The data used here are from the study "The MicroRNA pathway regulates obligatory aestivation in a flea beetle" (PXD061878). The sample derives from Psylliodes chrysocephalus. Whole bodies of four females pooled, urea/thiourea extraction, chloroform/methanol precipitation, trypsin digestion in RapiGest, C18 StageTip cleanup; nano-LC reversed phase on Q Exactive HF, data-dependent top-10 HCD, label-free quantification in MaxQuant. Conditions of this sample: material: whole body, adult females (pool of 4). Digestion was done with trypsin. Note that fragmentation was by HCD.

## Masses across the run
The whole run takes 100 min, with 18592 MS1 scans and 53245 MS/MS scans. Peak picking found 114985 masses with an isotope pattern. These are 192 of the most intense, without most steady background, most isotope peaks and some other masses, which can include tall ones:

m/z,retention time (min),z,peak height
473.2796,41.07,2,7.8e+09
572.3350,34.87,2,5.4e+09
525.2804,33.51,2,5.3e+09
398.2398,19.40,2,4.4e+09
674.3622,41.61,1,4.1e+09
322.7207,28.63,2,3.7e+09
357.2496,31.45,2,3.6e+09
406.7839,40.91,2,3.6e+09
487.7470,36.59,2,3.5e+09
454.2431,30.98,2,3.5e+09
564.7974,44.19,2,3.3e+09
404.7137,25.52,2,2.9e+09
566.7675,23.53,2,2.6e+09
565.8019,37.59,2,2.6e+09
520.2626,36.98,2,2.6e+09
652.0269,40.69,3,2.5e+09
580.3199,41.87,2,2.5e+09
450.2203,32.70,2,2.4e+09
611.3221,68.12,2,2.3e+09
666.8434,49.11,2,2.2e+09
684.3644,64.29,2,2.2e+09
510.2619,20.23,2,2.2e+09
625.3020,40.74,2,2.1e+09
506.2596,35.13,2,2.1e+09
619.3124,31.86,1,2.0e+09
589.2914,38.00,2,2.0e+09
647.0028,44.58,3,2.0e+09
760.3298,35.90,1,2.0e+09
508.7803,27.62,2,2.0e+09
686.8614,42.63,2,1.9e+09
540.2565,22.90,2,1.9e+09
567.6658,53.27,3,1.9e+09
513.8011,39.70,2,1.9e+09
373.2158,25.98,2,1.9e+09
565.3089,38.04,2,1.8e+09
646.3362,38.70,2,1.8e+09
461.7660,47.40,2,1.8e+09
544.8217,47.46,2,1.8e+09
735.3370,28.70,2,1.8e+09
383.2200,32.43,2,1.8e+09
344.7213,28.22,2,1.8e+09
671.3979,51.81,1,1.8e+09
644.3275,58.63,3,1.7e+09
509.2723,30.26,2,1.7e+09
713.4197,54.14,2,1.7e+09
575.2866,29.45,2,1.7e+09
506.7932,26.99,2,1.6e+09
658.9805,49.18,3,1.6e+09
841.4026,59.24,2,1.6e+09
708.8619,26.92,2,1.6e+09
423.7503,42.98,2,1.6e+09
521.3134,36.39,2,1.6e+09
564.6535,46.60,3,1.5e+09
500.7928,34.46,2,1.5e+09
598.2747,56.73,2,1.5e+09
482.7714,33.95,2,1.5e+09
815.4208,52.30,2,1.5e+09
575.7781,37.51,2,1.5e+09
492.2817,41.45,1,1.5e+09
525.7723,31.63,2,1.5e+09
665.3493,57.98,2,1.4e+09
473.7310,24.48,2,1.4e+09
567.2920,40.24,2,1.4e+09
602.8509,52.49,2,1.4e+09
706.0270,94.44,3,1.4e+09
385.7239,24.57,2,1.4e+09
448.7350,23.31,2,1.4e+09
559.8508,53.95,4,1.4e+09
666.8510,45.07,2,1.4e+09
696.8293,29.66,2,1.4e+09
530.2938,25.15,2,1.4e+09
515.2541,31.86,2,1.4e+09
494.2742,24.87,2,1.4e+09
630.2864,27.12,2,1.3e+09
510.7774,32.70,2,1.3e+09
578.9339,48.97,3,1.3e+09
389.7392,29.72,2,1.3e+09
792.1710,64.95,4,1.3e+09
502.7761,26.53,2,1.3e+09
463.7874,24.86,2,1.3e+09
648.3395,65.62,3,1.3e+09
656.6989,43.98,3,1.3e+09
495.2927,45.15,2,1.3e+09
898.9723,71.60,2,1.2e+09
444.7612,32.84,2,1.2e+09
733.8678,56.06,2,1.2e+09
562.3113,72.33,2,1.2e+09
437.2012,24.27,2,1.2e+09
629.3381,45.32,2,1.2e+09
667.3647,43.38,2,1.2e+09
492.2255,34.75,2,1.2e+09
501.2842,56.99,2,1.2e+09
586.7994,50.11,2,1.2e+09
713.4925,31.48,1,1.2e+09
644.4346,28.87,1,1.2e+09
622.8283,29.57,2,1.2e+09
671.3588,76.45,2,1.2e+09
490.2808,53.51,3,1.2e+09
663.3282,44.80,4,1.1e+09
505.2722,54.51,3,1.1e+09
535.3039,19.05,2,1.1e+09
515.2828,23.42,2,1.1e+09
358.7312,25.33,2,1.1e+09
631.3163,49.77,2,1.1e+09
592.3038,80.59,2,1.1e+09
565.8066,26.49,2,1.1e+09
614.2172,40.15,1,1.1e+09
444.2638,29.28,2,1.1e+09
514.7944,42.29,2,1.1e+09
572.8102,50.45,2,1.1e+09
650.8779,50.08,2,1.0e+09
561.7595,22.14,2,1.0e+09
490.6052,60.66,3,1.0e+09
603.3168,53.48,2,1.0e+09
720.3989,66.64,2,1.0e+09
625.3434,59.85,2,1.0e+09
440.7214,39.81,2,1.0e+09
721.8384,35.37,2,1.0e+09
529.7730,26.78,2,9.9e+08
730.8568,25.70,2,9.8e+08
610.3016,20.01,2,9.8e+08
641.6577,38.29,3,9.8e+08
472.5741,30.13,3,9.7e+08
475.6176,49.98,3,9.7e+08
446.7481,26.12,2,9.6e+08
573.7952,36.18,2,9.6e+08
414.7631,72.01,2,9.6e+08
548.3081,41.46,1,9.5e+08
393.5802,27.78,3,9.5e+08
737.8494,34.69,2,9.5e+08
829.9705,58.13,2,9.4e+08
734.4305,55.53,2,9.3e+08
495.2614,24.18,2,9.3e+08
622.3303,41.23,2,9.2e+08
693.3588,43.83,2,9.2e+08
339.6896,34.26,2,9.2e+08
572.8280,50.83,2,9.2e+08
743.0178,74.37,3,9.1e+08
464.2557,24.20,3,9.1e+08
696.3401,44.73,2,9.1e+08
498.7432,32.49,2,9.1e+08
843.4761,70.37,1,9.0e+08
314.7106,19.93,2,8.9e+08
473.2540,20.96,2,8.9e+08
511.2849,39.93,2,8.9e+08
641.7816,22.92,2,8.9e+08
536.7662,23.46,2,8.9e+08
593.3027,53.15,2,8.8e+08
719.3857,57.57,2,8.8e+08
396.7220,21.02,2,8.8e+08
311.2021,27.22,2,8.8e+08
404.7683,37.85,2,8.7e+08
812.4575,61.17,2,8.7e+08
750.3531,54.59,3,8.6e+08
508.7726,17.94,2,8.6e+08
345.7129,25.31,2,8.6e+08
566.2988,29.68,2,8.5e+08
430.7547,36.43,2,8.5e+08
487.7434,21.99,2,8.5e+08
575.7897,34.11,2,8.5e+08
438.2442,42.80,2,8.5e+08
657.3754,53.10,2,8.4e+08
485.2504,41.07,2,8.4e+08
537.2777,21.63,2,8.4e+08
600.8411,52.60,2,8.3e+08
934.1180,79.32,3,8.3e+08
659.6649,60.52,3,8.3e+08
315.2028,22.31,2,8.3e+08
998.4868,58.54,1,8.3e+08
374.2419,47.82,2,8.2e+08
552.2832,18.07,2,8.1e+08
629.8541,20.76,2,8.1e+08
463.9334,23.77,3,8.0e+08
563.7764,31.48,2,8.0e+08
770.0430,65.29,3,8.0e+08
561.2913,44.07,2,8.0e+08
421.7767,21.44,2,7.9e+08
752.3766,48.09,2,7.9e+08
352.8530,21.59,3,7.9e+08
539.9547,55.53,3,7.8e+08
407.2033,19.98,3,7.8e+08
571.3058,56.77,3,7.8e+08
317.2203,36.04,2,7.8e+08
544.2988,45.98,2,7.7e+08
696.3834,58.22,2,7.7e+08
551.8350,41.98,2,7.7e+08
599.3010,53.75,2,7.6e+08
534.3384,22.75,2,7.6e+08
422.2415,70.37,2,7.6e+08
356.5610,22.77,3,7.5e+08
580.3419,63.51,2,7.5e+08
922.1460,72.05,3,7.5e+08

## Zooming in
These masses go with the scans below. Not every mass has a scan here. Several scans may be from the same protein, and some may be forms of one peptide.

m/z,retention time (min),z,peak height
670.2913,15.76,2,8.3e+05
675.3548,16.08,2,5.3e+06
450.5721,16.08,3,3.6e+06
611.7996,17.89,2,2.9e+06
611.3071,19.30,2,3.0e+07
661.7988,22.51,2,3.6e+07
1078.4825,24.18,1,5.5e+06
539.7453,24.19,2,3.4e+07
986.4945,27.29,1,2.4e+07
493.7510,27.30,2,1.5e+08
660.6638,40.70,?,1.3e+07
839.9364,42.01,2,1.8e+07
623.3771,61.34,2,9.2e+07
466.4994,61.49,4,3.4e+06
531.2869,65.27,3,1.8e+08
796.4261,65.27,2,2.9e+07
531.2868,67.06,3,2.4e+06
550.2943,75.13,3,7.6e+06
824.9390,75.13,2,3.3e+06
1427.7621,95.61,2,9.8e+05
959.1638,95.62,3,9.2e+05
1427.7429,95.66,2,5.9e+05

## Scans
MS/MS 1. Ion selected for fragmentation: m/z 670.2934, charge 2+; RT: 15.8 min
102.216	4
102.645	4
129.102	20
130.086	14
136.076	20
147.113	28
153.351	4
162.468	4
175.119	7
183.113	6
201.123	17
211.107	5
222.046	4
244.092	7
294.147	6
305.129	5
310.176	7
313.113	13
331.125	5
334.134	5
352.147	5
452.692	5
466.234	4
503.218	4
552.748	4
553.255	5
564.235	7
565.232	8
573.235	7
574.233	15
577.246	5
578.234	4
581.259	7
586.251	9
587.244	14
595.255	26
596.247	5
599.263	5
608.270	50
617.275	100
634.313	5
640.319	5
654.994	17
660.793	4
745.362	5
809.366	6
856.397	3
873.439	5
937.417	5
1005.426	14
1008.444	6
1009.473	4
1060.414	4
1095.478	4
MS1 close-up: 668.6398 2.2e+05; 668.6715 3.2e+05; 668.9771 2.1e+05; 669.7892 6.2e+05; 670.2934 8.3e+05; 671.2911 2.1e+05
Plausible peptides:
1. GDASAQDIDTAM[Oxidation]K with an M+1 precursor (90%)
Protein: 3-hydroxyacyl-CoA dehydrogenase (PSYICH_LOCUS1880, A0A9P0CG67)
Interpreted peaks: {"y1-H2O": 129.10, "y1-NH3": 130.09, "y1": 147.11, "b3": 244.09, "y2": 294.15, "b4-H2O": 313.11, "b4": 331.13, "y4": 466.23, "y5-NH3": 564.24, "y5": 581.26, "p-H2O²⁺": 660.79, "y7": 809.37, "y8": 937.42, "y10": 1095.48}

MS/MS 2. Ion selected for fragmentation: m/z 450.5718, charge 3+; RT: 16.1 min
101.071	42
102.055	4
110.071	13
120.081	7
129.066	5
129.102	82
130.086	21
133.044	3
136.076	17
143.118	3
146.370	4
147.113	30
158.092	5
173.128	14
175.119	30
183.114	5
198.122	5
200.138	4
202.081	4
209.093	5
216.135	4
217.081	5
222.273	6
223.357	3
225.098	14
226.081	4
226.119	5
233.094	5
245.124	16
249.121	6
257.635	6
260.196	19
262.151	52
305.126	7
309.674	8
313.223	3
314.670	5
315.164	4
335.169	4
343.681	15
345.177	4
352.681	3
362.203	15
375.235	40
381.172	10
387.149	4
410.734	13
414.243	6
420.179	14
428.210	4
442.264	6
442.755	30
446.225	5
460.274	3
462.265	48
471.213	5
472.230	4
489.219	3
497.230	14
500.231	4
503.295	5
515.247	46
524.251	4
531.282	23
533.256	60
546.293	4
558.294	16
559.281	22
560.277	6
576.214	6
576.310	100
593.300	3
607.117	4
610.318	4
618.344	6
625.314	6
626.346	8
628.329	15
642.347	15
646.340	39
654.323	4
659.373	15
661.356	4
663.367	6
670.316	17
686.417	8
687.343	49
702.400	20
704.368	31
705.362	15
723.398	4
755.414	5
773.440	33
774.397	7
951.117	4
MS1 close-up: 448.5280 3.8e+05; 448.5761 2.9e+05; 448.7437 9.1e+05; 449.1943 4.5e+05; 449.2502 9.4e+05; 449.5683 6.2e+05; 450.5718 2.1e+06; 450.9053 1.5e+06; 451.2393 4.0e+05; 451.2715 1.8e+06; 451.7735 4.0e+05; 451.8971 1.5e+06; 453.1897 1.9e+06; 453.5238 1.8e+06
Plausible peptides:
1. KSETSIQNSISR (99%)
Protein: 3-hydroxyacyl-CoA dehydrogenase (PSYICH_LOCUS1880, A0A9P0CG67)
Interpreted peaks: {"Imm-Q": 101.07, "Imm-E": 102.06, "y1-NH3": 158.09, "y1": 175.12, "b2-H2O": 198.12, "internal-NS": 202.08, "b2": 216.14, "internal-SE": 217.08, "y2-NH3": 245.12, "y2": 262.15, "b6-H2O²⁺": 314.67, "b6-NH3²⁺": 315.16, "y6-H2O²⁺": 343.68, "b3": 345.18, "y3": 375.24, "b4-H2O": 428.21, "b4": 446.23, "y4": 462.27, "b5-H2O": 515.25, "b5": 533.26, "y5-H2O": 558.29, "y5-NH3": 559.28, "y5": 576.31, "a6": 618.34, "b6-H2O": 628.33, "b6": 646.34, "y6-NH3": 687.34, "y6": 704.37, "b7": 774.40}

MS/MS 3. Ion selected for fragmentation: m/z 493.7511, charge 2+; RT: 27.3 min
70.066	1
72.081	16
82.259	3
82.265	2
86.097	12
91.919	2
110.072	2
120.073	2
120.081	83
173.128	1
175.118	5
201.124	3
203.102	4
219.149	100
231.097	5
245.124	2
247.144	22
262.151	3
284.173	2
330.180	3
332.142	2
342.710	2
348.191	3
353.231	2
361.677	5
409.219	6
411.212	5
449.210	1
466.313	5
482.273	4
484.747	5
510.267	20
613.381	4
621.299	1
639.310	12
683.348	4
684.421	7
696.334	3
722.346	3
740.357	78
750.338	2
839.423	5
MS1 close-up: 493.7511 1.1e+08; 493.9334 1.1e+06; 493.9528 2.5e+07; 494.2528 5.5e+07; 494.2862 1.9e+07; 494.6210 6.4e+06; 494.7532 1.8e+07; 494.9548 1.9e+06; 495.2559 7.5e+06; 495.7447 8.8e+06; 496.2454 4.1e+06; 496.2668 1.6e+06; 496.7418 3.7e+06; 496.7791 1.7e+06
Plausible peptides:
1. FVTETFSR (99%)
Protein: 3-hydroxyacyl-CoA dehydrogenase (PSYICH_LOCUS1880, A0A9P0CG67)
Interpreted peaks: {"Imm-V": 72.08, "Imm-F": 120.08, "internal-VT-CO": 173.13, "y1": 175.12, "internal-VT": 201.12, "internal-TE-CO": 203.10, "a2": 219.15, "internal-TE": 231.10, "y2-NH3": 245.12, "b2": 247.14, "y2": 262.15, "b3-H2O": 330.18, "internal-TET": 332.14, "b3": 348.19, "y6-H2O²⁺": 361.68, "y3": 409.22, "y7-H2O²⁺": 411.21, "p-H2O²⁺": 484.75, "y4": 510.27, "y5-H2O": 621.30, "y5": 639.31, "y6-H2O": 722.35, "y6": 740.36, "y7": 839.42}
Probable second peptide in the scan: RPVIFALSNPTHK (3+, m/z 493.95): y2 284.17, b3 353.23, b4 466.31, y4 482.27, b5 613.38, y6 683.35, b6 684.42

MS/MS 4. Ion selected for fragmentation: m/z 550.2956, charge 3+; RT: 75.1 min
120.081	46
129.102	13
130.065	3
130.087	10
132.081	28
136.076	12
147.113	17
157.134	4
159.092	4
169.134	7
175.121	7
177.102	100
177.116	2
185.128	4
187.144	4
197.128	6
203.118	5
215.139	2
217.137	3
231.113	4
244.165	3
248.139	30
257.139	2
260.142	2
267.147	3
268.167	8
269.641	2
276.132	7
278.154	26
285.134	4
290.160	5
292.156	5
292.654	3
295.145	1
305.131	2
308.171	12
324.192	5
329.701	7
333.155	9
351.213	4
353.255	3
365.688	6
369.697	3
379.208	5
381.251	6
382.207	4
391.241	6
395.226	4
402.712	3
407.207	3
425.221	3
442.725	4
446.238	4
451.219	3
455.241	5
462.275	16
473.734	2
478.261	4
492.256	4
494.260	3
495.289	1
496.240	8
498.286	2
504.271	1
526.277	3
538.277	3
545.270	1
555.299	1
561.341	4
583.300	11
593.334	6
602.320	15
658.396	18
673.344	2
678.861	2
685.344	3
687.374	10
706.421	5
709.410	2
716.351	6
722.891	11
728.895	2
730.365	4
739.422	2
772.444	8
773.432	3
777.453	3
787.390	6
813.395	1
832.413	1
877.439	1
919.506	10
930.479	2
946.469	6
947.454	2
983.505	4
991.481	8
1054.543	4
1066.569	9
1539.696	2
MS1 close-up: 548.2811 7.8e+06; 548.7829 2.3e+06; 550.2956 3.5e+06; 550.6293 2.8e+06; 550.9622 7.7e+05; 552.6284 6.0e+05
Plausible peptides:
1. [Carbamidomethyl]-FAGLHFFNPVAIMK (85%)
2. something unlisted (15%)
Protein: 3-hydroxyacyl-CoA dehydrogenase (PSYICH_LOCUS1880, A0A9P0CG67)
Interpreted peaks: {"Imm-F": 120.08, "y1-H2O": 129.10, "y1-NH3": 130.09, "y1": 147.11, "internal-AI-CO": 157.13, "internal-PV-CO": 169.13, "a1": 177.10, "internal-AI": 185.13, "internal-PV": 197.13, "a2": 248.14, "internal-HF-CO": 257.14, "y2-H2O": 260.14, "internal-FF-CO": 267.15, "internal-PVA": 268.17, "b2": 276.13, "y2": 278.15, "internal-HF": 285.13, "b5²⁺": 292.16, "internal-FF": 295.15, "internal-GLH": 308.17, "y6²⁺": 329.70, "b3": 333.16, "b6²⁺": 365.69, "internal-AGLH": 379.21, "internal-PVAI": 381.25, "internal-NPVA": 382.21, "y3": 391.24, "b4": 446.24, "internal-GLHF": 455.24, "y4": 462.28, "b8²⁺": 496.24, "y5": 561.34, "b5": 583.30, "y10²⁺": 602.32, "y6": 658.40, "y12-NH3²⁺": 678.86, "y12²⁺": 687.37, "y13²⁺": 722.89, "b6": 730.37, "y7": 772.44, "b7": 877.44, "y8": 919.51, "b8": 991.48, "y9": 1066.57}

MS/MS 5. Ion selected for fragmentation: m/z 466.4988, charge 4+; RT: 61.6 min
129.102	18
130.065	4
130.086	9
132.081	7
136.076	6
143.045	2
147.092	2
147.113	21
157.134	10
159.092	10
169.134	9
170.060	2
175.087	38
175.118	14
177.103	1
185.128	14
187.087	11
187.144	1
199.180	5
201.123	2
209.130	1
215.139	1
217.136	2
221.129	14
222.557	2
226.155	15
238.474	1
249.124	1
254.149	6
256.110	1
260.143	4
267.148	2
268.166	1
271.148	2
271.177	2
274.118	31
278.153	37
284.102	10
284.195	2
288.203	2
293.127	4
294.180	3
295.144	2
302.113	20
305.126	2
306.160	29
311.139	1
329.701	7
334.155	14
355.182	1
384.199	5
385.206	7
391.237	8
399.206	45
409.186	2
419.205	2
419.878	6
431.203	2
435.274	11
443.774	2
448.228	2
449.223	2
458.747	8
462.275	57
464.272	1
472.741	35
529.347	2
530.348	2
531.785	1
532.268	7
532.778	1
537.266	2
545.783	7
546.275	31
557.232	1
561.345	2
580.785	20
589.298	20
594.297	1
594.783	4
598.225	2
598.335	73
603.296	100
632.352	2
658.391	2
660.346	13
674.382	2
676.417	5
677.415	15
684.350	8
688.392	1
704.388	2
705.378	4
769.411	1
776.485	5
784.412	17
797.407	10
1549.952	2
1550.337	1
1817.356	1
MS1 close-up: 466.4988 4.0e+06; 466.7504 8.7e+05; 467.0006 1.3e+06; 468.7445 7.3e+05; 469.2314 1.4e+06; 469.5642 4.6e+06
Relative to scan 4, the neutral mass is about 214.10 Da heavier. Shared peaks include scan 4's y1, y2, y3, y4, y5, y6 and y6²⁺. Moved by the same mass, divided by the ion's charge: scan 4's b4 to 660.35 (b6 here), b5 to 797.41 (b7 here), b5²⁺ to 399.21 (b7²⁺ here), b6²⁺ to 472.74 (b8²⁺ here), b8²⁺ to 603.30 (b10²⁺ here).
Plausible peptides:
1. DRFAGLHFFNPVAIMK (99%)
Protein: 3-hydroxyacyl-CoA dehydrogenase (PSYICH_LOCUS1880, A0A9P0CG67)
Interpreted peaks: {"y1-H2O": 129.10, "y1-NH3": 130.09, "y1": 147.11, "internal-AI-CO": 157.13, "internal-AI": 185.13, "y2-H2O": 260.14, "internal-FF-CO": 267.15, "internal-PVA": 268.17, "y2": 278.15, "internal-VAI": 284.20, "internal-FF": 295.14, "y6²⁺": 329.70, "y3": 391.24, "b7²⁺": 399.21, "internal-FFN": 409.19, "b3": 419.21, "y4": 462.28, "b8²⁺": 472.74, "b9-H2O²⁺": 537.27, "b9²⁺": 546.28, "y5": 561.35, "b10-H2O²⁺": 594.30, "b10-NH3²⁺": 594.78, "b10²⁺": 603.30, "a6": 632.35, "y6": 658.39, "b6": 660.35, "a7": 769.41, "b14-H2O²⁺": 784.41, "b7": 797.41}

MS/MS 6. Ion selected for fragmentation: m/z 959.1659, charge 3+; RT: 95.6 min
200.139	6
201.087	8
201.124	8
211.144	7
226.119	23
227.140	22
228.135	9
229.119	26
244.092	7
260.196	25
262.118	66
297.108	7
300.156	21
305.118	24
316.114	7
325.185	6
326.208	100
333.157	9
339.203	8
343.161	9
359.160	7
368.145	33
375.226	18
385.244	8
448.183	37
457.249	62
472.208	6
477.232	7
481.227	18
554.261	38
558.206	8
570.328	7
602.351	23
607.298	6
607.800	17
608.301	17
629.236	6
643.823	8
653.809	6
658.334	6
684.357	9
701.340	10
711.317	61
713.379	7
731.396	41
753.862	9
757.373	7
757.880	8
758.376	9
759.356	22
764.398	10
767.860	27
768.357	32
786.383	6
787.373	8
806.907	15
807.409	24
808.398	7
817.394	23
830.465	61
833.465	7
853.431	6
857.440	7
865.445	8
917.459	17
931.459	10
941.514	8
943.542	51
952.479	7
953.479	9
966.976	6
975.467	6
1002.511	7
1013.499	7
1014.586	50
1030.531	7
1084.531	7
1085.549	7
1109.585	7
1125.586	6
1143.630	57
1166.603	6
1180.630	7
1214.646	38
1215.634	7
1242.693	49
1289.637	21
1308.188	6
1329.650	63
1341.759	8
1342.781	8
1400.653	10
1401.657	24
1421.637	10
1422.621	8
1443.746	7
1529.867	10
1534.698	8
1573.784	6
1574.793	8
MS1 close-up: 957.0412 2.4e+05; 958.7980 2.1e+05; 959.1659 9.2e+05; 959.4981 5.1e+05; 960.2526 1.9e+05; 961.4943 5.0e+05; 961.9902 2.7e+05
Plausible peptides:
1. FNADPLQNLAEADLVVEAIVENIDIK, carrying a sodium ion in place of a proton (+21.982 Da) at an undetermined site (90%)
Protein: 3-hydroxyacyl-CoA dehydrogenase (PSYICH_LOCUS1880, A0A9P0CG67)
Interpreted peaks: {"y2": 260.20, "b2": 262.12, "internal-ADL": 300.16, "b3": 333.16, "internal-PLQ": 339.20, "internal-VEN": 343.16, "y3": 375.23, "b4": 448.18, "y5": 602.35, "y6-H2O": 713.38, "y6": 731.40, "b7-H2O": 768.36, "b7": 786.38, "y7": 830.47, "y8": 943.54, "p-NH3³⁺": 953.48, "b9": 1013.50, "y9": 1014.59, "b10": 1084.53, "y20²⁺": 1109.59, "y10": 1143.63, "y22²⁺": 1214.65, "y11": 1242.69, "y12": 1341.76, "b13": 1421.64, "b14": 1534.70}

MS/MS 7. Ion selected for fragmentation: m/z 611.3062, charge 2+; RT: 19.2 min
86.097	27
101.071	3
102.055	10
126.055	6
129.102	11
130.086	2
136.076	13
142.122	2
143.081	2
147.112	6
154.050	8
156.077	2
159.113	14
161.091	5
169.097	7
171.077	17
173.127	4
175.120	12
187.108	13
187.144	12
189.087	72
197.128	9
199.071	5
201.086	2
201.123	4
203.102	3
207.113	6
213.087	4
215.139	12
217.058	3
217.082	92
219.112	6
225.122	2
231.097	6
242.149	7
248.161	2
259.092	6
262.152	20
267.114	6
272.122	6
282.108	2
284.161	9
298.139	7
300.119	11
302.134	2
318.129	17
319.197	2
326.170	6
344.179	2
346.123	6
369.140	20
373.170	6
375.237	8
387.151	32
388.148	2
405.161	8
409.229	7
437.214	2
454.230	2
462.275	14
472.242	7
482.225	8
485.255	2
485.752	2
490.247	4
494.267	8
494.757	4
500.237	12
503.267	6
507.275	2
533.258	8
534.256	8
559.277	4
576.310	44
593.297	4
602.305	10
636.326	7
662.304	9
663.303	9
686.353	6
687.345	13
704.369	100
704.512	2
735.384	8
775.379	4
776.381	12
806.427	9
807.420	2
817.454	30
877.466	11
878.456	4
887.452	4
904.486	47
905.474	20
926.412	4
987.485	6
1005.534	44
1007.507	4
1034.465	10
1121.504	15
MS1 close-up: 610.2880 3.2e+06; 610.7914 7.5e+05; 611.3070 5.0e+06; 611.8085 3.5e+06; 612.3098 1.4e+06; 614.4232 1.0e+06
Relative to scan 2, this peptide measures about 128.10 Da lighter. The peaks in common include scan 2's y1, y2, y3, y5 and y6. Shifted by that mass: that scan's b3 to 217.08 (b2 here), b4 to 318.13 (b3 here), b5 to 405.16 (b4 here).
Plausible peptides:
1. SETSIQNSISR (99%)
Protein: 3-hydroxyacyl-CoA dehydrogenase (PSYICH_LOCUS1880, A0A9P0CG67)
Interpreted peaks: {"Imm-L/I": 86.10, "Imm-Q": 101.07, "Imm-E": 102.06, "internal-SI-CO": 173.13, "y1": 175.12, "a2": 189.09, "b2-H2O": 199.07, "internal-SI": 201.12, "internal-ET-CO": 203.10, "internal-ET-H2O": 213.09, "b2": 217.08, "internal-ET": 231.10, "internal-IQ": 242.15, "y2": 262.15, "b3-H2O": 300.12, "b3": 318.13, "y6-NH3²⁺": 344.18, "y3": 375.24, "b4-H2O": 387.15, "b4": 405.16, "y7²⁺": 409.23, "y9-H2O²⁺": 494.27, "y9-NH3²⁺": 494.76, "b5-H2O": 500.24, "y9²⁺": 503.27, "y5-NH3": 559.28, "y5": 576.31, "p-H2O²⁺": 602.31, "y6-H2O": 686.35, "y6-NH3": 687.35, "y6": 704.37, "y7": 817.45, "y8-NH3": 887.45, "y8": 904.49, "y9": 1005.53}

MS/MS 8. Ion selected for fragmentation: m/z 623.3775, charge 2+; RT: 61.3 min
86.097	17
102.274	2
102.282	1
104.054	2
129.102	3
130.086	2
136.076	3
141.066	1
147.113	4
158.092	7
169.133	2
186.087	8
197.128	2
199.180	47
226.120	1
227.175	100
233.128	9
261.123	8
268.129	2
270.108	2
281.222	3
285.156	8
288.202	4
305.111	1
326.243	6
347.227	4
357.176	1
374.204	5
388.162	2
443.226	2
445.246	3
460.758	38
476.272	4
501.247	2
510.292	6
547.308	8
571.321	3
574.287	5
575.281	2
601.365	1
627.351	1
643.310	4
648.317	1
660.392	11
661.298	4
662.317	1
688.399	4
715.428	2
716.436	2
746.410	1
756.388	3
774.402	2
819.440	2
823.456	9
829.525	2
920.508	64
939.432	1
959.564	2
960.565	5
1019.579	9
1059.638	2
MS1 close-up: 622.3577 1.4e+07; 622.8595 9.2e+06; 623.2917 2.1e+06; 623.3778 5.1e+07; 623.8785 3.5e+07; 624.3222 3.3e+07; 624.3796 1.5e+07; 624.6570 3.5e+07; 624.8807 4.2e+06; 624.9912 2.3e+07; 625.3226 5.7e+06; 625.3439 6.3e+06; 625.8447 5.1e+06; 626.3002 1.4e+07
Plausible peptides:
1. LLVPYLAESIK (99%)
Protein: 3-hydroxyacyl-CoA dehydrogenase (PSYICH_LOCUS1880, A0A9P0CG67)
Interpreted peaks: {"Imm-L/I": 86.10, "y1-H2O": 129.10, "y1-NH3": 130.09, "Imm-Y": 136.08, "y1": 147.11, "internal-VP-CO": 169.13, "internal-VP": 197.13, "a2": 199.18, "b2": 227.18, "internal-PY-CO": 233.13, "internal-PY": 261.12, "b3": 326.24, "y3": 347.23, "internal-PYLA": 445.25, "y8²⁺": 460.76, "y4": 476.27, "y9²⁺": 510.29, "y5": 547.31, "internal-PYLAE": 574.29, "y6": 660.39, "y7": 823.46, "y8": 920.51, "y9": 1019.58}
Probable second peptide in the scan: SYHIFYQIMSGAVAGVK (3+, m/z 624.32): b3 388.16, b4 501.25, y7 601.37, b5 648.32, y8 688.40, y9 819.44, b7 939.43

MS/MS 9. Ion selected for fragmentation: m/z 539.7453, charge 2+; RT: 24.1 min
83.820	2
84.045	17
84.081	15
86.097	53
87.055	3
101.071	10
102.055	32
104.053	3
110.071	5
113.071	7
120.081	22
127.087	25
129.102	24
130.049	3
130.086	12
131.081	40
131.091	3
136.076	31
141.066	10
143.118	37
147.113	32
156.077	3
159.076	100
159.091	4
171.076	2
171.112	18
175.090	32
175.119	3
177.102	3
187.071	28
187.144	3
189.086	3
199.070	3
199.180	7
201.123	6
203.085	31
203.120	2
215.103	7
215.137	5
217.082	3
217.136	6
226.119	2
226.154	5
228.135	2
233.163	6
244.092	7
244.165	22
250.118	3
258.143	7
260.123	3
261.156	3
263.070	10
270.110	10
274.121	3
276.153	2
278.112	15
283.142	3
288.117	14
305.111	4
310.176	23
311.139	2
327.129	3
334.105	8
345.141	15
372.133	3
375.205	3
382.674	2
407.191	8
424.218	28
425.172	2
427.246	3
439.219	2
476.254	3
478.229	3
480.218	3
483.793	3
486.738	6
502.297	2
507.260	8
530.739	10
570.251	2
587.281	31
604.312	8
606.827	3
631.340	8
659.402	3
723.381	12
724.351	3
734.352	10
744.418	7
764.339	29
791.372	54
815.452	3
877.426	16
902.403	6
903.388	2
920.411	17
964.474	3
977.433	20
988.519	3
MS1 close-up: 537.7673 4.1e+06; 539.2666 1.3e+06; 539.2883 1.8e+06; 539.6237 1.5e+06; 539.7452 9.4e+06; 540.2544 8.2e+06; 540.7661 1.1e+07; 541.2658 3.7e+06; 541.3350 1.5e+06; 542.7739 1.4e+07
Plausible peptides:
1. TGEGFYNYK (99%)
Protein: 3-hydroxyacyl-CoA dehydrogenase (PSYICH_LOCUS1880, A0A9P0CG67)
Interpreted peaks: {"Imm-E-H2O": 84.05, "Imm-K-NH3": 84.08, "Imm-N": 87.06, "Imm-E": 102.06, "Imm-F": 120.08, "y1-H2O": 129.10, "y1-NH3": 130.09, "a2": 131.08, "y1-NH3+i": 131.09, "Imm-Y": 136.08, "b2-H2O": 141.07, "y1": 147.11, "b2": 159.08, "internal-GE": 187.07, "internal-GEG": 244.09, "internal-YN-CO": 250.12, "a3": 260.12, "b3-H2O": 270.11, "internal-YN": 278.11, "internal-FY-CO": 283.14, "b3": 288.12, "y2": 310.18, "internal-FY": 311.14, "b4-H2O": 327.13, "b4": 345.14, "y3-NH3": 407.19, "y3": 424.22, "y8-H2O²⁺": 480.22, "p-H2O²⁺": 530.74, "y4-NH3": 570.25, "y4": 587.28, "y5": 734.35, "y6": 791.37, "y7-H2O": 902.40, "y7-NH3": 903.39, "y7": 920.41, "y8": 977.43}

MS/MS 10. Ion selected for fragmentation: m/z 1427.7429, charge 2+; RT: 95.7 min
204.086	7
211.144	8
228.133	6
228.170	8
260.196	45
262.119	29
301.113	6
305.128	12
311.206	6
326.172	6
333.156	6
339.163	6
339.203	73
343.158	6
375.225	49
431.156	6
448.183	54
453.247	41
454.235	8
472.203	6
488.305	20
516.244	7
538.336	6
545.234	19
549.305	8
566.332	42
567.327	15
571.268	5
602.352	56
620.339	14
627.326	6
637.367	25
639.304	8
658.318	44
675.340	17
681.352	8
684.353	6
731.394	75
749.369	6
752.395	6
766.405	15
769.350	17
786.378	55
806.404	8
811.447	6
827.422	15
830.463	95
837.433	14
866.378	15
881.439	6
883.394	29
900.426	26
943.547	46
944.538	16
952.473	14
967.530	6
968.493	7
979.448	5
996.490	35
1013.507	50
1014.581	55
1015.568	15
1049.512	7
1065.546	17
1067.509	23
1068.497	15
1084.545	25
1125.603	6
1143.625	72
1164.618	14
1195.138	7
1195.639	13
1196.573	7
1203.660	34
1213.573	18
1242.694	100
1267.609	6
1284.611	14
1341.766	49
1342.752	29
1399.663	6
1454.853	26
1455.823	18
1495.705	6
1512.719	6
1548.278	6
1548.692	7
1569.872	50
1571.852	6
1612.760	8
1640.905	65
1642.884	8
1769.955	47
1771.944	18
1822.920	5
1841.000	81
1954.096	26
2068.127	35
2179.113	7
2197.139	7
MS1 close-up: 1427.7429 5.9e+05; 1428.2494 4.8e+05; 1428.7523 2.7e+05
Plausible peptides:
1. FNADPLQNLAEADLVVEAIVENIDIK with an M+1 precursor (99%)
Protein: 3-hydroxyacyl-CoA dehydrogenase (PSYICH_LOCUS1880, A0A9P0CG67)
Interpreted peaks: {"internal-PL": 211.14, "internal-NL": 228.13, "y2": 260.20, "b2": 262.12, "internal-NAD": 301.11, "internal-DPL": 326.17, "b3": 333.16, "internal-PLQ": 339.20, "y3": 375.23, "b4-NH3": 431.16, "b4": 448.18, "internal-PLQN": 453.25, "internal-ENID": 472.20, "y4": 488.31, "b5": 545.23, "internal-PLQNL": 566.33, "y5": 602.35, "internal-PLQNLA": 637.37, "b6": 658.32, "y6": 731.39, "b7-NH3": 769.35, "b7": 786.38, "y7": 830.46, "b8-NH3": 883.39, "b8": 900.43, "y8": 943.55, "b9-NH3": 996.49, "b9": 1013.51, "y9": 1014.58, "b10-NH3": 1067.51, "b10": 1084.55, "y10-H2O": 1125.60, "y10": 1143.63, "y22-NH3²⁺": 1195.14, "y22-NH3²⁺+i": 1195.64, "b11-NH3": 1196.57, "y22²⁺": 1203.66, "b11": 1213.57, "y11": 1242.69, "b12-NH3": 1267.61, "b12": 1284.61, "y12": 1341.77, "b13": 1399.66, "y13": 1454.85, "b14-NH3": 1495.71, "b14": 1512.72, "y14": 1569.87, "y15": 1640.91, "y16": 1769.96, "y17": 1841.00, "y18": 1954.10, "y19": 2068.13}

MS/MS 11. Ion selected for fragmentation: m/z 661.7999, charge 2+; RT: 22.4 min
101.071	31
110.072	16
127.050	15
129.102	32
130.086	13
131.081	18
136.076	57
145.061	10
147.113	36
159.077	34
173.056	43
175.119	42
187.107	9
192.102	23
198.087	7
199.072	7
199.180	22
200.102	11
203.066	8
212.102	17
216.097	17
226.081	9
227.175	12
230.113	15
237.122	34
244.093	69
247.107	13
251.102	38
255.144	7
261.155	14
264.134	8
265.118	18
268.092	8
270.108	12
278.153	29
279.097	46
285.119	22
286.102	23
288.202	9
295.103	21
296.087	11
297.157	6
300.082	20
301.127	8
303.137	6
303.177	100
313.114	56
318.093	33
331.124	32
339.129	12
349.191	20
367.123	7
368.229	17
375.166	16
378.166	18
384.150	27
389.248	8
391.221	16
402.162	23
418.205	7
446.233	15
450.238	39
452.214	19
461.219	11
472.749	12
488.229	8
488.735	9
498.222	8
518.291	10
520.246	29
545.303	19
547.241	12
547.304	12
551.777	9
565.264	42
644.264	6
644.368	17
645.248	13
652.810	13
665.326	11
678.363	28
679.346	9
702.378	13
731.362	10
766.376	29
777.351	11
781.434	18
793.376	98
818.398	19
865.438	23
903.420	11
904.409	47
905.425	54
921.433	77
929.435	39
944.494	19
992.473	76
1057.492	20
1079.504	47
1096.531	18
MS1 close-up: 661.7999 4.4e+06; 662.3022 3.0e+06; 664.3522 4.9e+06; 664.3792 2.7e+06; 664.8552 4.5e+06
Plausible peptides:
1. GDASAQDIDTAMK (99%)
Protein: 3-hydroxyacyl-CoA dehydrogenase (PSYICH_LOCUS1880, A0A9P0CG67)
Interpreted peaks: {"Imm-Q": 101.07, "y1-H2O": 129.10, "y1-NH3": 130.09, "a2": 145.06, "y1": 147.11, "b2": 173.06, "internal-ASA-H2O": 212.10, "a3": 216.10, "b3-H2O": 226.08, "internal-ASA": 230.11, "b3": 244.09, "y2": 278.15, "b4-H2O": 313.11, "b4": 331.12, "y3": 349.19, "b5-H2O": 384.15, "b5": 402.16, "y4": 450.24, "y8-H2O²⁺": 452.21, "y8²⁺": 461.22, "y9-NH3²⁺": 488.23, "y9-NH3²⁺+i": 488.74, "y5": 565.26, "b7": 645.25, "y7": 793.38, "y8-H2O": 903.42, "y8-NH3": 904.41, "y8": 921.43, "y9": 992.47, "y10": 1079.50}

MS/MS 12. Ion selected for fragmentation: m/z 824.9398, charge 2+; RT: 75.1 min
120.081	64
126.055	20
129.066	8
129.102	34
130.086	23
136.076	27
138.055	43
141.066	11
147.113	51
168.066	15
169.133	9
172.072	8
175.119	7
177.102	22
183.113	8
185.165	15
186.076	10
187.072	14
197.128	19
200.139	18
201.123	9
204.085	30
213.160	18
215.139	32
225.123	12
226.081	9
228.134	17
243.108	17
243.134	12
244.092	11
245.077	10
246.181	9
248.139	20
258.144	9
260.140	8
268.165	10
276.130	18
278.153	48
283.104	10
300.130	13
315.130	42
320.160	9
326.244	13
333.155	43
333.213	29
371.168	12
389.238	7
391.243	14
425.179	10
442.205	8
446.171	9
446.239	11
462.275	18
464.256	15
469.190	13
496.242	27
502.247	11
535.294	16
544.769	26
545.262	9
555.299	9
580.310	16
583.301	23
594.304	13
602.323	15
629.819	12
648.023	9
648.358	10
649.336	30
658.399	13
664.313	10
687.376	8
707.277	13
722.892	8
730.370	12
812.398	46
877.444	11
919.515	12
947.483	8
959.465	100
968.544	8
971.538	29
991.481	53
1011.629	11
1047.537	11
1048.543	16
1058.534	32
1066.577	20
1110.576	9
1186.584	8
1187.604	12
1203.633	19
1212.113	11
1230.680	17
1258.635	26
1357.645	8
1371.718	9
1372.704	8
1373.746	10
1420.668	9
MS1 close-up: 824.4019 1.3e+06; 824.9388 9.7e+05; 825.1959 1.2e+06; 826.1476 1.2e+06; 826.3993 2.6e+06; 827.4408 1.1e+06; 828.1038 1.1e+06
The same neutral mass as scan 4, in a different charge state and at about the same time. The peaks in common include that scan's y3, y4, y6, y8, y9, y10²⁺, y12²⁺ and y13²⁺.
Plausible peptides:
1. [Carbamidomethyl]-FAGLHFFNPVAIMK (75%)
2. something unlisted (25%)
Protein: 3-hydroxyacyl-CoA dehydrogenase (PSYICH_LOCUS1880, A0A9P0CG67), if the peptide is right
Interpreted peaks: {"Imm-F": 120.08, "y1-H2O": 129.10, "y1-NH3": 130.09, "y1": 147.11, "a1": 177.10, "a2": 248.14, "internal-PVA": 268.17, "b2": 276.13, "y2": 278.15, "b3": 333.16, "y3": 391.24, "b4": 446.24, "y4": 462.28, "b8²⁺": 496.24, "b9²⁺": 544.77, "b5": 583.30, "b10²⁺": 594.30, "y10²⁺": 602.32, "b11²⁺": 629.82, "y6": 658.40, "y12²⁺": 687.38, "y13²⁺": 722.89, "b6": 730.37, "b7": 877.44, "y8": 919.52, "b8": 991.48, "y9": 1066.58, "b10": 1187.60, "y10": 1203.63, "b11": 1258.64, "b12": 1371.72, "y12": 1373.75}

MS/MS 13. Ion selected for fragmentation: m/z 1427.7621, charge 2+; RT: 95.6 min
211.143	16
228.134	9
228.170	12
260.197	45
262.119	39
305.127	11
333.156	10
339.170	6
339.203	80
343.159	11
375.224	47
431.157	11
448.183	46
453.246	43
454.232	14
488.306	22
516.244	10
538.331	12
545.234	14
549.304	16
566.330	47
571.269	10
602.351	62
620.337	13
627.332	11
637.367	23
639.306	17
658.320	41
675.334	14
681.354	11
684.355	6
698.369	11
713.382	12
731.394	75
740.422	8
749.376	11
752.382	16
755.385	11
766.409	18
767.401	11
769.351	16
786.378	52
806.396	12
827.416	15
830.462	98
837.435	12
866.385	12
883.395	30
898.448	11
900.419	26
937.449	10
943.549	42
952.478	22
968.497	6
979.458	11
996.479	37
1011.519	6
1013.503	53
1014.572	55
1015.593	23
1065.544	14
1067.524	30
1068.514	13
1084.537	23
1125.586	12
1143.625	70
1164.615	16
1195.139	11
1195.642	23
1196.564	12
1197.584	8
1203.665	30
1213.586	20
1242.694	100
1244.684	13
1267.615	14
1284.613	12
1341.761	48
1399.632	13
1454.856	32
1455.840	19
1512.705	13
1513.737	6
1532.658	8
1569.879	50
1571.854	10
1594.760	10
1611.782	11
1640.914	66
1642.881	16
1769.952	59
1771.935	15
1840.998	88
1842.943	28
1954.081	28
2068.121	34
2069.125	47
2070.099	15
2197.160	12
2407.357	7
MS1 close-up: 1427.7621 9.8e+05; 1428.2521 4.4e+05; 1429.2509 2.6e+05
Plausible peptides:
1. FNADPLQNLAEADLVVEAIVENIDIK with an M+1 precursor (90%)
Protein: 3-hydroxyacyl-CoA dehydrogenase (PSYICH_LOCUS1880, A0A9P0CG67)
Interpreted peaks: {"internal-PL": 211.14, "internal-NL": 228.13, "y2": 260.20, "b2": 262.12, "b3": 333.16, "internal-PLQ": 339.20, "internal-VEN": 343.16, "y3": 375.22, "b4-NH3": 431.16, "b4": 448.18, "internal-PLQN": 453.25, "internal-DPLQ": 454.23, "y4": 488.31, "b5": 545.23, "internal-PLQNL": 566.33, "y5": 602.35, "internal-PLQNLA": 637.37, "b6": 658.32, "y6-H2O": 713.38, "y6": 731.39, "b7-NH3": 769.35, "b7": 786.38, "y7": 830.46, "b8-NH3": 883.40, "b8": 900.42, "y8": 943.55, "b9-NH3": 996.48, "b9": 1013.50, "y9": 1014.57, "b10-NH3": 1067.52, "b10": 1084.54, "y10": 1143.63, "y22-NH3²⁺": 1195.14, "y22-NH3²⁺+i": 1195.64, "b11-NH3": 1196.56, "y22²⁺": 1203.67, "b11": 1213.59, "y11": 1242.69, "b12": 1284.61, "y12": 1341.76, "y13": 1454.86, "y14": 1569.88, "b15-NH3": 1594.76, "y15": 1640.91, "y16": 1769.95, "y17": 1841.00, "y18": 1954.08, "y19": 2068.12, "y19+i": 2069.13}

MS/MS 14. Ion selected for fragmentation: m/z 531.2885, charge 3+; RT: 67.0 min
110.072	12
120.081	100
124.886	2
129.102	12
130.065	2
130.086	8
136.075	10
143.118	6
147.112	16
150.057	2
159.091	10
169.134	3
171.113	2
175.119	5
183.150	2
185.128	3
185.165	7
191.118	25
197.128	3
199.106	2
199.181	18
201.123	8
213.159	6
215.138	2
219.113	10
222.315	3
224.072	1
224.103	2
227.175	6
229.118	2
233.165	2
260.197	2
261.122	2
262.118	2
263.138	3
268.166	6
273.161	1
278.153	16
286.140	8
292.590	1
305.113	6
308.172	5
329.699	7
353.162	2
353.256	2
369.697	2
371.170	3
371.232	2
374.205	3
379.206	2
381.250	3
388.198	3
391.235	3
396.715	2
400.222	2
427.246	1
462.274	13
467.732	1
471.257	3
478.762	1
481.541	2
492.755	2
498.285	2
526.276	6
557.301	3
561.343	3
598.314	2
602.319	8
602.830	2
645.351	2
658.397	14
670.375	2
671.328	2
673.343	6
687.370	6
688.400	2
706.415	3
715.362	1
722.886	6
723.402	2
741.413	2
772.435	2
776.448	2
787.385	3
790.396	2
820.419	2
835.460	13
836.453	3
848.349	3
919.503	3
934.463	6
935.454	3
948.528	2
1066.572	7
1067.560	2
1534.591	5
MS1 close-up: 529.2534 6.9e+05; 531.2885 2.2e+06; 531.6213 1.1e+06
Against scan 4, this peptide measures about 57.02 Da lighter. Shared peaks include that scan's y6, y6²⁺, y7, y8, y9, y10²⁺, y12²⁺ and y13²⁺. Moved by the same mass: that scan's b2 to 219.11, b5 to 526.28, b6 to 673.34, b7 to 820.42, b8 to 934.46.
Plausible peptides:
1. FAGLHFFNPVAIMK (99%)
Protein: 3-hydroxyacyl-CoA dehydrogenase (PSYICH_LOCUS1880, A0A9P0CG67)
Interpreted peaks: {"Imm-H": 110.07, "Imm-F": 120.08, "y1-H2O": 129.10, "y1-NH3": 130.09, "internal-GL-CO": 143.12, "y1": 147.11, "internal-PV-CO": 169.13, "internal-GL": 171.11, "internal-AI": 185.13, "a2": 191.12, "internal-PV": 197.13, "b2": 219.11, "y2-NH3": 261.12, "internal-FN": 262.12, "internal-PVA": 268.17, "y2": 278.15, "internal-GLH": 308.17, "y6²⁺": 329.70, "y3-NH3": 374.21, "internal-AGLH": 379.21, "internal-PVAI": 381.25, "y3": 391.24, "y4": 462.27, "b8²⁺": 467.73, "b5": 526.28, "y5": 561.34, "y10²⁺": 602.32, "a6": 645.35, "y6": 658.40, "b6": 673.34, "y12²⁺": 687.37, "y13²⁺": 722.89, "y7": 772.44, "b7": 820.42, "y8": 919.50, "b8": 934.46, "y9": 1066.57}

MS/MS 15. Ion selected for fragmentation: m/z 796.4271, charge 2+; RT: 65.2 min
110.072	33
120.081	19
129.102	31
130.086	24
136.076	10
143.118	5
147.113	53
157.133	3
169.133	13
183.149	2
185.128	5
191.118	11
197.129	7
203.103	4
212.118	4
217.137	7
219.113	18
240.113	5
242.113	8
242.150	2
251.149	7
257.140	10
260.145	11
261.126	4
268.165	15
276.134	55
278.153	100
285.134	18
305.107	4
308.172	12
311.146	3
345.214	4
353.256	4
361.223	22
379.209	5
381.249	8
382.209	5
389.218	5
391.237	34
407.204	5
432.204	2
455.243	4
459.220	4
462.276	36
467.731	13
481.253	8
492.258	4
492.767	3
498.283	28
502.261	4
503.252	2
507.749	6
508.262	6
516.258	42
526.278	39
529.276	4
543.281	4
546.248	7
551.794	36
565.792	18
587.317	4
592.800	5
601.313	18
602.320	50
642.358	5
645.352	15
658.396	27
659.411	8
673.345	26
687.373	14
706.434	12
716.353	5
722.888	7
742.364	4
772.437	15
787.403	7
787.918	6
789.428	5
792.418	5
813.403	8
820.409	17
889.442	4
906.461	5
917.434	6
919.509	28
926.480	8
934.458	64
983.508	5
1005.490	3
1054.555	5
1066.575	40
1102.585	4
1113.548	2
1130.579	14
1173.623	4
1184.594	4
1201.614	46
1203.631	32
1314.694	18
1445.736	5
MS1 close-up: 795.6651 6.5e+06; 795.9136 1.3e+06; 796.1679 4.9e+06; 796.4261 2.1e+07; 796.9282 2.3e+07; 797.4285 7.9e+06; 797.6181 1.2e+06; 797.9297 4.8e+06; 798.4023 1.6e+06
Same neutral mass as scan 14, in a different charge state, but 2 min earlier. Shared peaks include scan 14's y4, y6, y7, y8, y9, y10²⁺, y12²⁺ and y13²⁺.
Plausible peptides:
1. FAGLHFFNPVAIMK (99%)
Protein: 3-hydroxyacyl-CoA dehydrogenase (PSYICH_LOCUS1880, A0A9P0CG67)
Interpreted peaks: {"Imm-H": 110.07, "Imm-F": 120.08, "y1-H2O": 129.10, "y1-NH3": 130.09, "y1": 147.11, "internal-AI-CO": 157.13, "internal-PV-CO": 169.13, "internal-AI": 185.13, "a2": 191.12, "internal-PV": 197.13, "b2": 219.11, "internal-AGL": 242.15, "internal-LH": 251.15, "internal-HF-CO": 257.14, "y2-NH3": 261.13, "internal-PVA": 268.17, "b3": 276.13, "y2": 278.15, "internal-HF": 285.13, "internal-GLH": 308.17, "a4": 361.22, "internal-AGLH": 379.21, "internal-PVAI": 381.25, "internal-NPVA": 382.21, "b4": 389.22, "y3": 391.24, "internal-HFF": 432.20, "internal-GLHF": 455.24, "b8-NH3²⁺": 459.22, "y4": 462.28, "b8²⁺": 467.73, "a5": 498.28, "b9-NH3²⁺": 507.75, "b5-H2O": 508.26, "b9²⁺": 516.26, "b5": 526.28, "internal-HFFN": 546.25, "b10²⁺": 565.79, "b11-NH3²⁺": 592.80, "b11²⁺": 601.31, "y10²⁺": 602.32, "a6": 645.35, "y6": 658.40, "b6": 673.35, "y12²⁺": 687.37, "y13²⁺": 722.89, "y7": 772.44, "p-NH3²⁺": 787.92, "a7": 792.42, "b7": 820.41, "a8": 906.46, "b8-NH3": 917.43, "y8": 919.51, "b8": 934.46, "y9": 1066.58, "a10": 1102.59, "b10-NH3": 1113.55, "b10": 1130.58, "a11": 1173.62, "b11-NH3": 1184.59, "b11": 1201.61, "y10": 1203.63, "b12": 1314.69, "b13": 1445.74}

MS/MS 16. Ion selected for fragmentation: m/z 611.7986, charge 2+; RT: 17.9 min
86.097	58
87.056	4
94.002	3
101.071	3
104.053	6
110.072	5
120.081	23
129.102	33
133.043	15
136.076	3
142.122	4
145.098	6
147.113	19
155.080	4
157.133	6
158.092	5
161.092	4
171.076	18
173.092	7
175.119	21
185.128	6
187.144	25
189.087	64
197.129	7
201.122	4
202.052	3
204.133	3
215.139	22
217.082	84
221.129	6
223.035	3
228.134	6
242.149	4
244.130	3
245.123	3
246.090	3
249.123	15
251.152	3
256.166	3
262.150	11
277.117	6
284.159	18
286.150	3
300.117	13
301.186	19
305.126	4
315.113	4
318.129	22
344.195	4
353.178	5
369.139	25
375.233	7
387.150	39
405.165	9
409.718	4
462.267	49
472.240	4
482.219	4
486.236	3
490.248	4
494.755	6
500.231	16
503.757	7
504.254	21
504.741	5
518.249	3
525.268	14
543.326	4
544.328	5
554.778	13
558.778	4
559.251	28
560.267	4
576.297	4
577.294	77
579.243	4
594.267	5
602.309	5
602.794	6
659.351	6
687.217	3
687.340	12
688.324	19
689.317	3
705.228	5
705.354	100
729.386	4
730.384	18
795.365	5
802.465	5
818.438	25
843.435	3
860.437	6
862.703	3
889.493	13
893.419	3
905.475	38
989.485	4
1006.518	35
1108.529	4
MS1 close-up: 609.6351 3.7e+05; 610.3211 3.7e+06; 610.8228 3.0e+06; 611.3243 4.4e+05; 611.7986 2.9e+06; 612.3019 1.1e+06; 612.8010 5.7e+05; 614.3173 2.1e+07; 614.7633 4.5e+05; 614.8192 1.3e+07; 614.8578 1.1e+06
Against scan 7, the neutral mass is about 0.98 Da heavier. The peaks in common include scan 7's b2, b3, b4, y1, y2 and y3. Moved by the same mass, divided by the ion's charge: scan 7's y5 to 577.29, y6 to 705.35, y7 to 818.44, y7²⁺ to 409.72, y8 to 905.48.
Plausible peptides:
1. SETSIQN[Deamidated]SISR (99%)
Protein: 3-hydroxyacyl-CoA dehydrogenase (PSYICH_LOCUS1880, A0A9P0CG67)
Interpreted peaks: {"Imm-L/I": 86.10, "Imm-Q": 101.07, "y1-NH3": 158.09, "y1": 175.12, "a2": 189.09, "internal-SI": 201.12, "b2": 217.08, "internal-IQ": 242.15, "y2-NH3": 245.12, "y2": 262.15, "b3-H2O": 300.12, "b3": 318.13, "y6²⁺": 353.18, "y3": 375.23, "b4-H2O": 387.15, "b4": 405.17, "y7²⁺": 409.72, "y4": 462.27, "a5": 490.25, "y9-H2O²⁺": 494.76, "b5-H2O": 500.23, "y9²⁺": 503.76, "b5": 518.25, "y5-NH3": 560.27, "y5": 577.29, "p-H2O²⁺": 602.79, "y6-H2O": 687.34, "y6-NH3": 688.32, "y6": 705.35, "y7": 818.44, "y8": 905.48, "y9-NH3": 989.49, "y9": 1006.52}

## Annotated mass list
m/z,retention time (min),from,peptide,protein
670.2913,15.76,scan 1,GDASAQDIDTAM[Oxidation]K with an M+1 precursor,3-hydroxyacyl-CoA dehydrogenase (A0A9P0CG67)
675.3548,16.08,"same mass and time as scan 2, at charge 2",KSETSIQNSISR,3-hydroxyacyl-CoA dehydrogenase (A0A9P0CG67)
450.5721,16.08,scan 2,KSETSIQNSISR,3-hydroxyacyl-CoA dehydrogenase (A0A9P0CG67)
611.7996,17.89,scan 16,SETSIQN[Deamidated]SISR,3-hydroxyacyl-CoA dehydrogenase (A0A9P0CG67)
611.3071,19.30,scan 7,SETSIQNSISR,3-hydroxyacyl-CoA dehydrogenase (A0A9P0CG67)
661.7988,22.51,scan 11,GDASAQDIDTAMK,3-hydroxyacyl-CoA dehydrogenase (A0A9P0CG67)
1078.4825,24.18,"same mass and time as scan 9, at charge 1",TGEGFYNYK,3-hydroxyacyl-CoA dehydrogenase (A0A9P0CG67)
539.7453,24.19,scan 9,TGEGFYNYK,3-hydroxyacyl-CoA dehydrogenase (A0A9P0CG67)
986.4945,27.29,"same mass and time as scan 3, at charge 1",FVTETFSR,3-hydroxyacyl-CoA dehydrogenase (A0A9P0CG67)
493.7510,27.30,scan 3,FVTETFSR,3-hydroxyacyl-CoA dehydrogenase (A0A9P0CG67)
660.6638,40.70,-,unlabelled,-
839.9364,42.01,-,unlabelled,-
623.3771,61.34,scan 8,LLVPYLAESIK,3-hydroxyacyl-CoA dehydrogenase (A0A9P0CG67)
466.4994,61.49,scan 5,DRFAGLHFFNPVAIMK,3-hydroxyacyl-CoA dehydrogenase (A0A9P0CG67)
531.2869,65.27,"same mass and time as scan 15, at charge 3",FAGLHFFNPVAIMK,3-hydroxyacyl-CoA dehydrogenase (A0A9P0CG67)
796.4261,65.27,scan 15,FAGLHFFNPVAIMK,3-hydroxyacyl-CoA dehydrogenase (A0A9P0CG67)
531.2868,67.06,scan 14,FAGLHFFNPVAIMK,3-hydroxyacyl-CoA dehydrogenase (A0A9P0CG67)
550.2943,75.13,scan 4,[Carbamidomethyl]-FAGLHFFNPVAIMK,3-hydroxyacyl-CoA dehydrogenase (A0A9P0CG67)
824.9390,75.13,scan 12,[Carbamidomethyl]-FAGLHFFNPVAIMK (uncertain),"3-hydroxyacyl-CoA dehydrogenase (A0A9P0CG67), if the peptide is right"
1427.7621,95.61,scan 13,FNADPLQNLAEADLVVEAIVENIDIK with an M+1 precursor,3-hydroxyacyl-CoA dehydrogenase (A0A9P0CG67)
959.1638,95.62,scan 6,"FNADPLQNLAEADLVVEAIVENIDIK and a sodium ion in place of a proton (+21.982 Da), position not fixed by the fragments",3-hydroxyacyl-CoA dehydrogenase (A0A9P0CG67)
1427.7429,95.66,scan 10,FNADPLQNLAEADLVVEAIVENIDIK with an M+1 precursor,3-hydroxyacyl-CoA dehydrogenase (A0A9P0CG67)

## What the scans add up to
- Scans 1, 2, 3, 4, 5, 6, 7, 8, 9, 10, 11, 13, 14, 15 and 16: 9 peptides of 3-hydroxyacyl-CoA dehydrogenase (PSYICH_LOCUS1880, A0A9P0CG67). These scans cover residues 59-70, 86-93, 96-121, 158-173, 216-226, 231-243 and 300-308 of its 309 residues. Scan 12 may belong here too.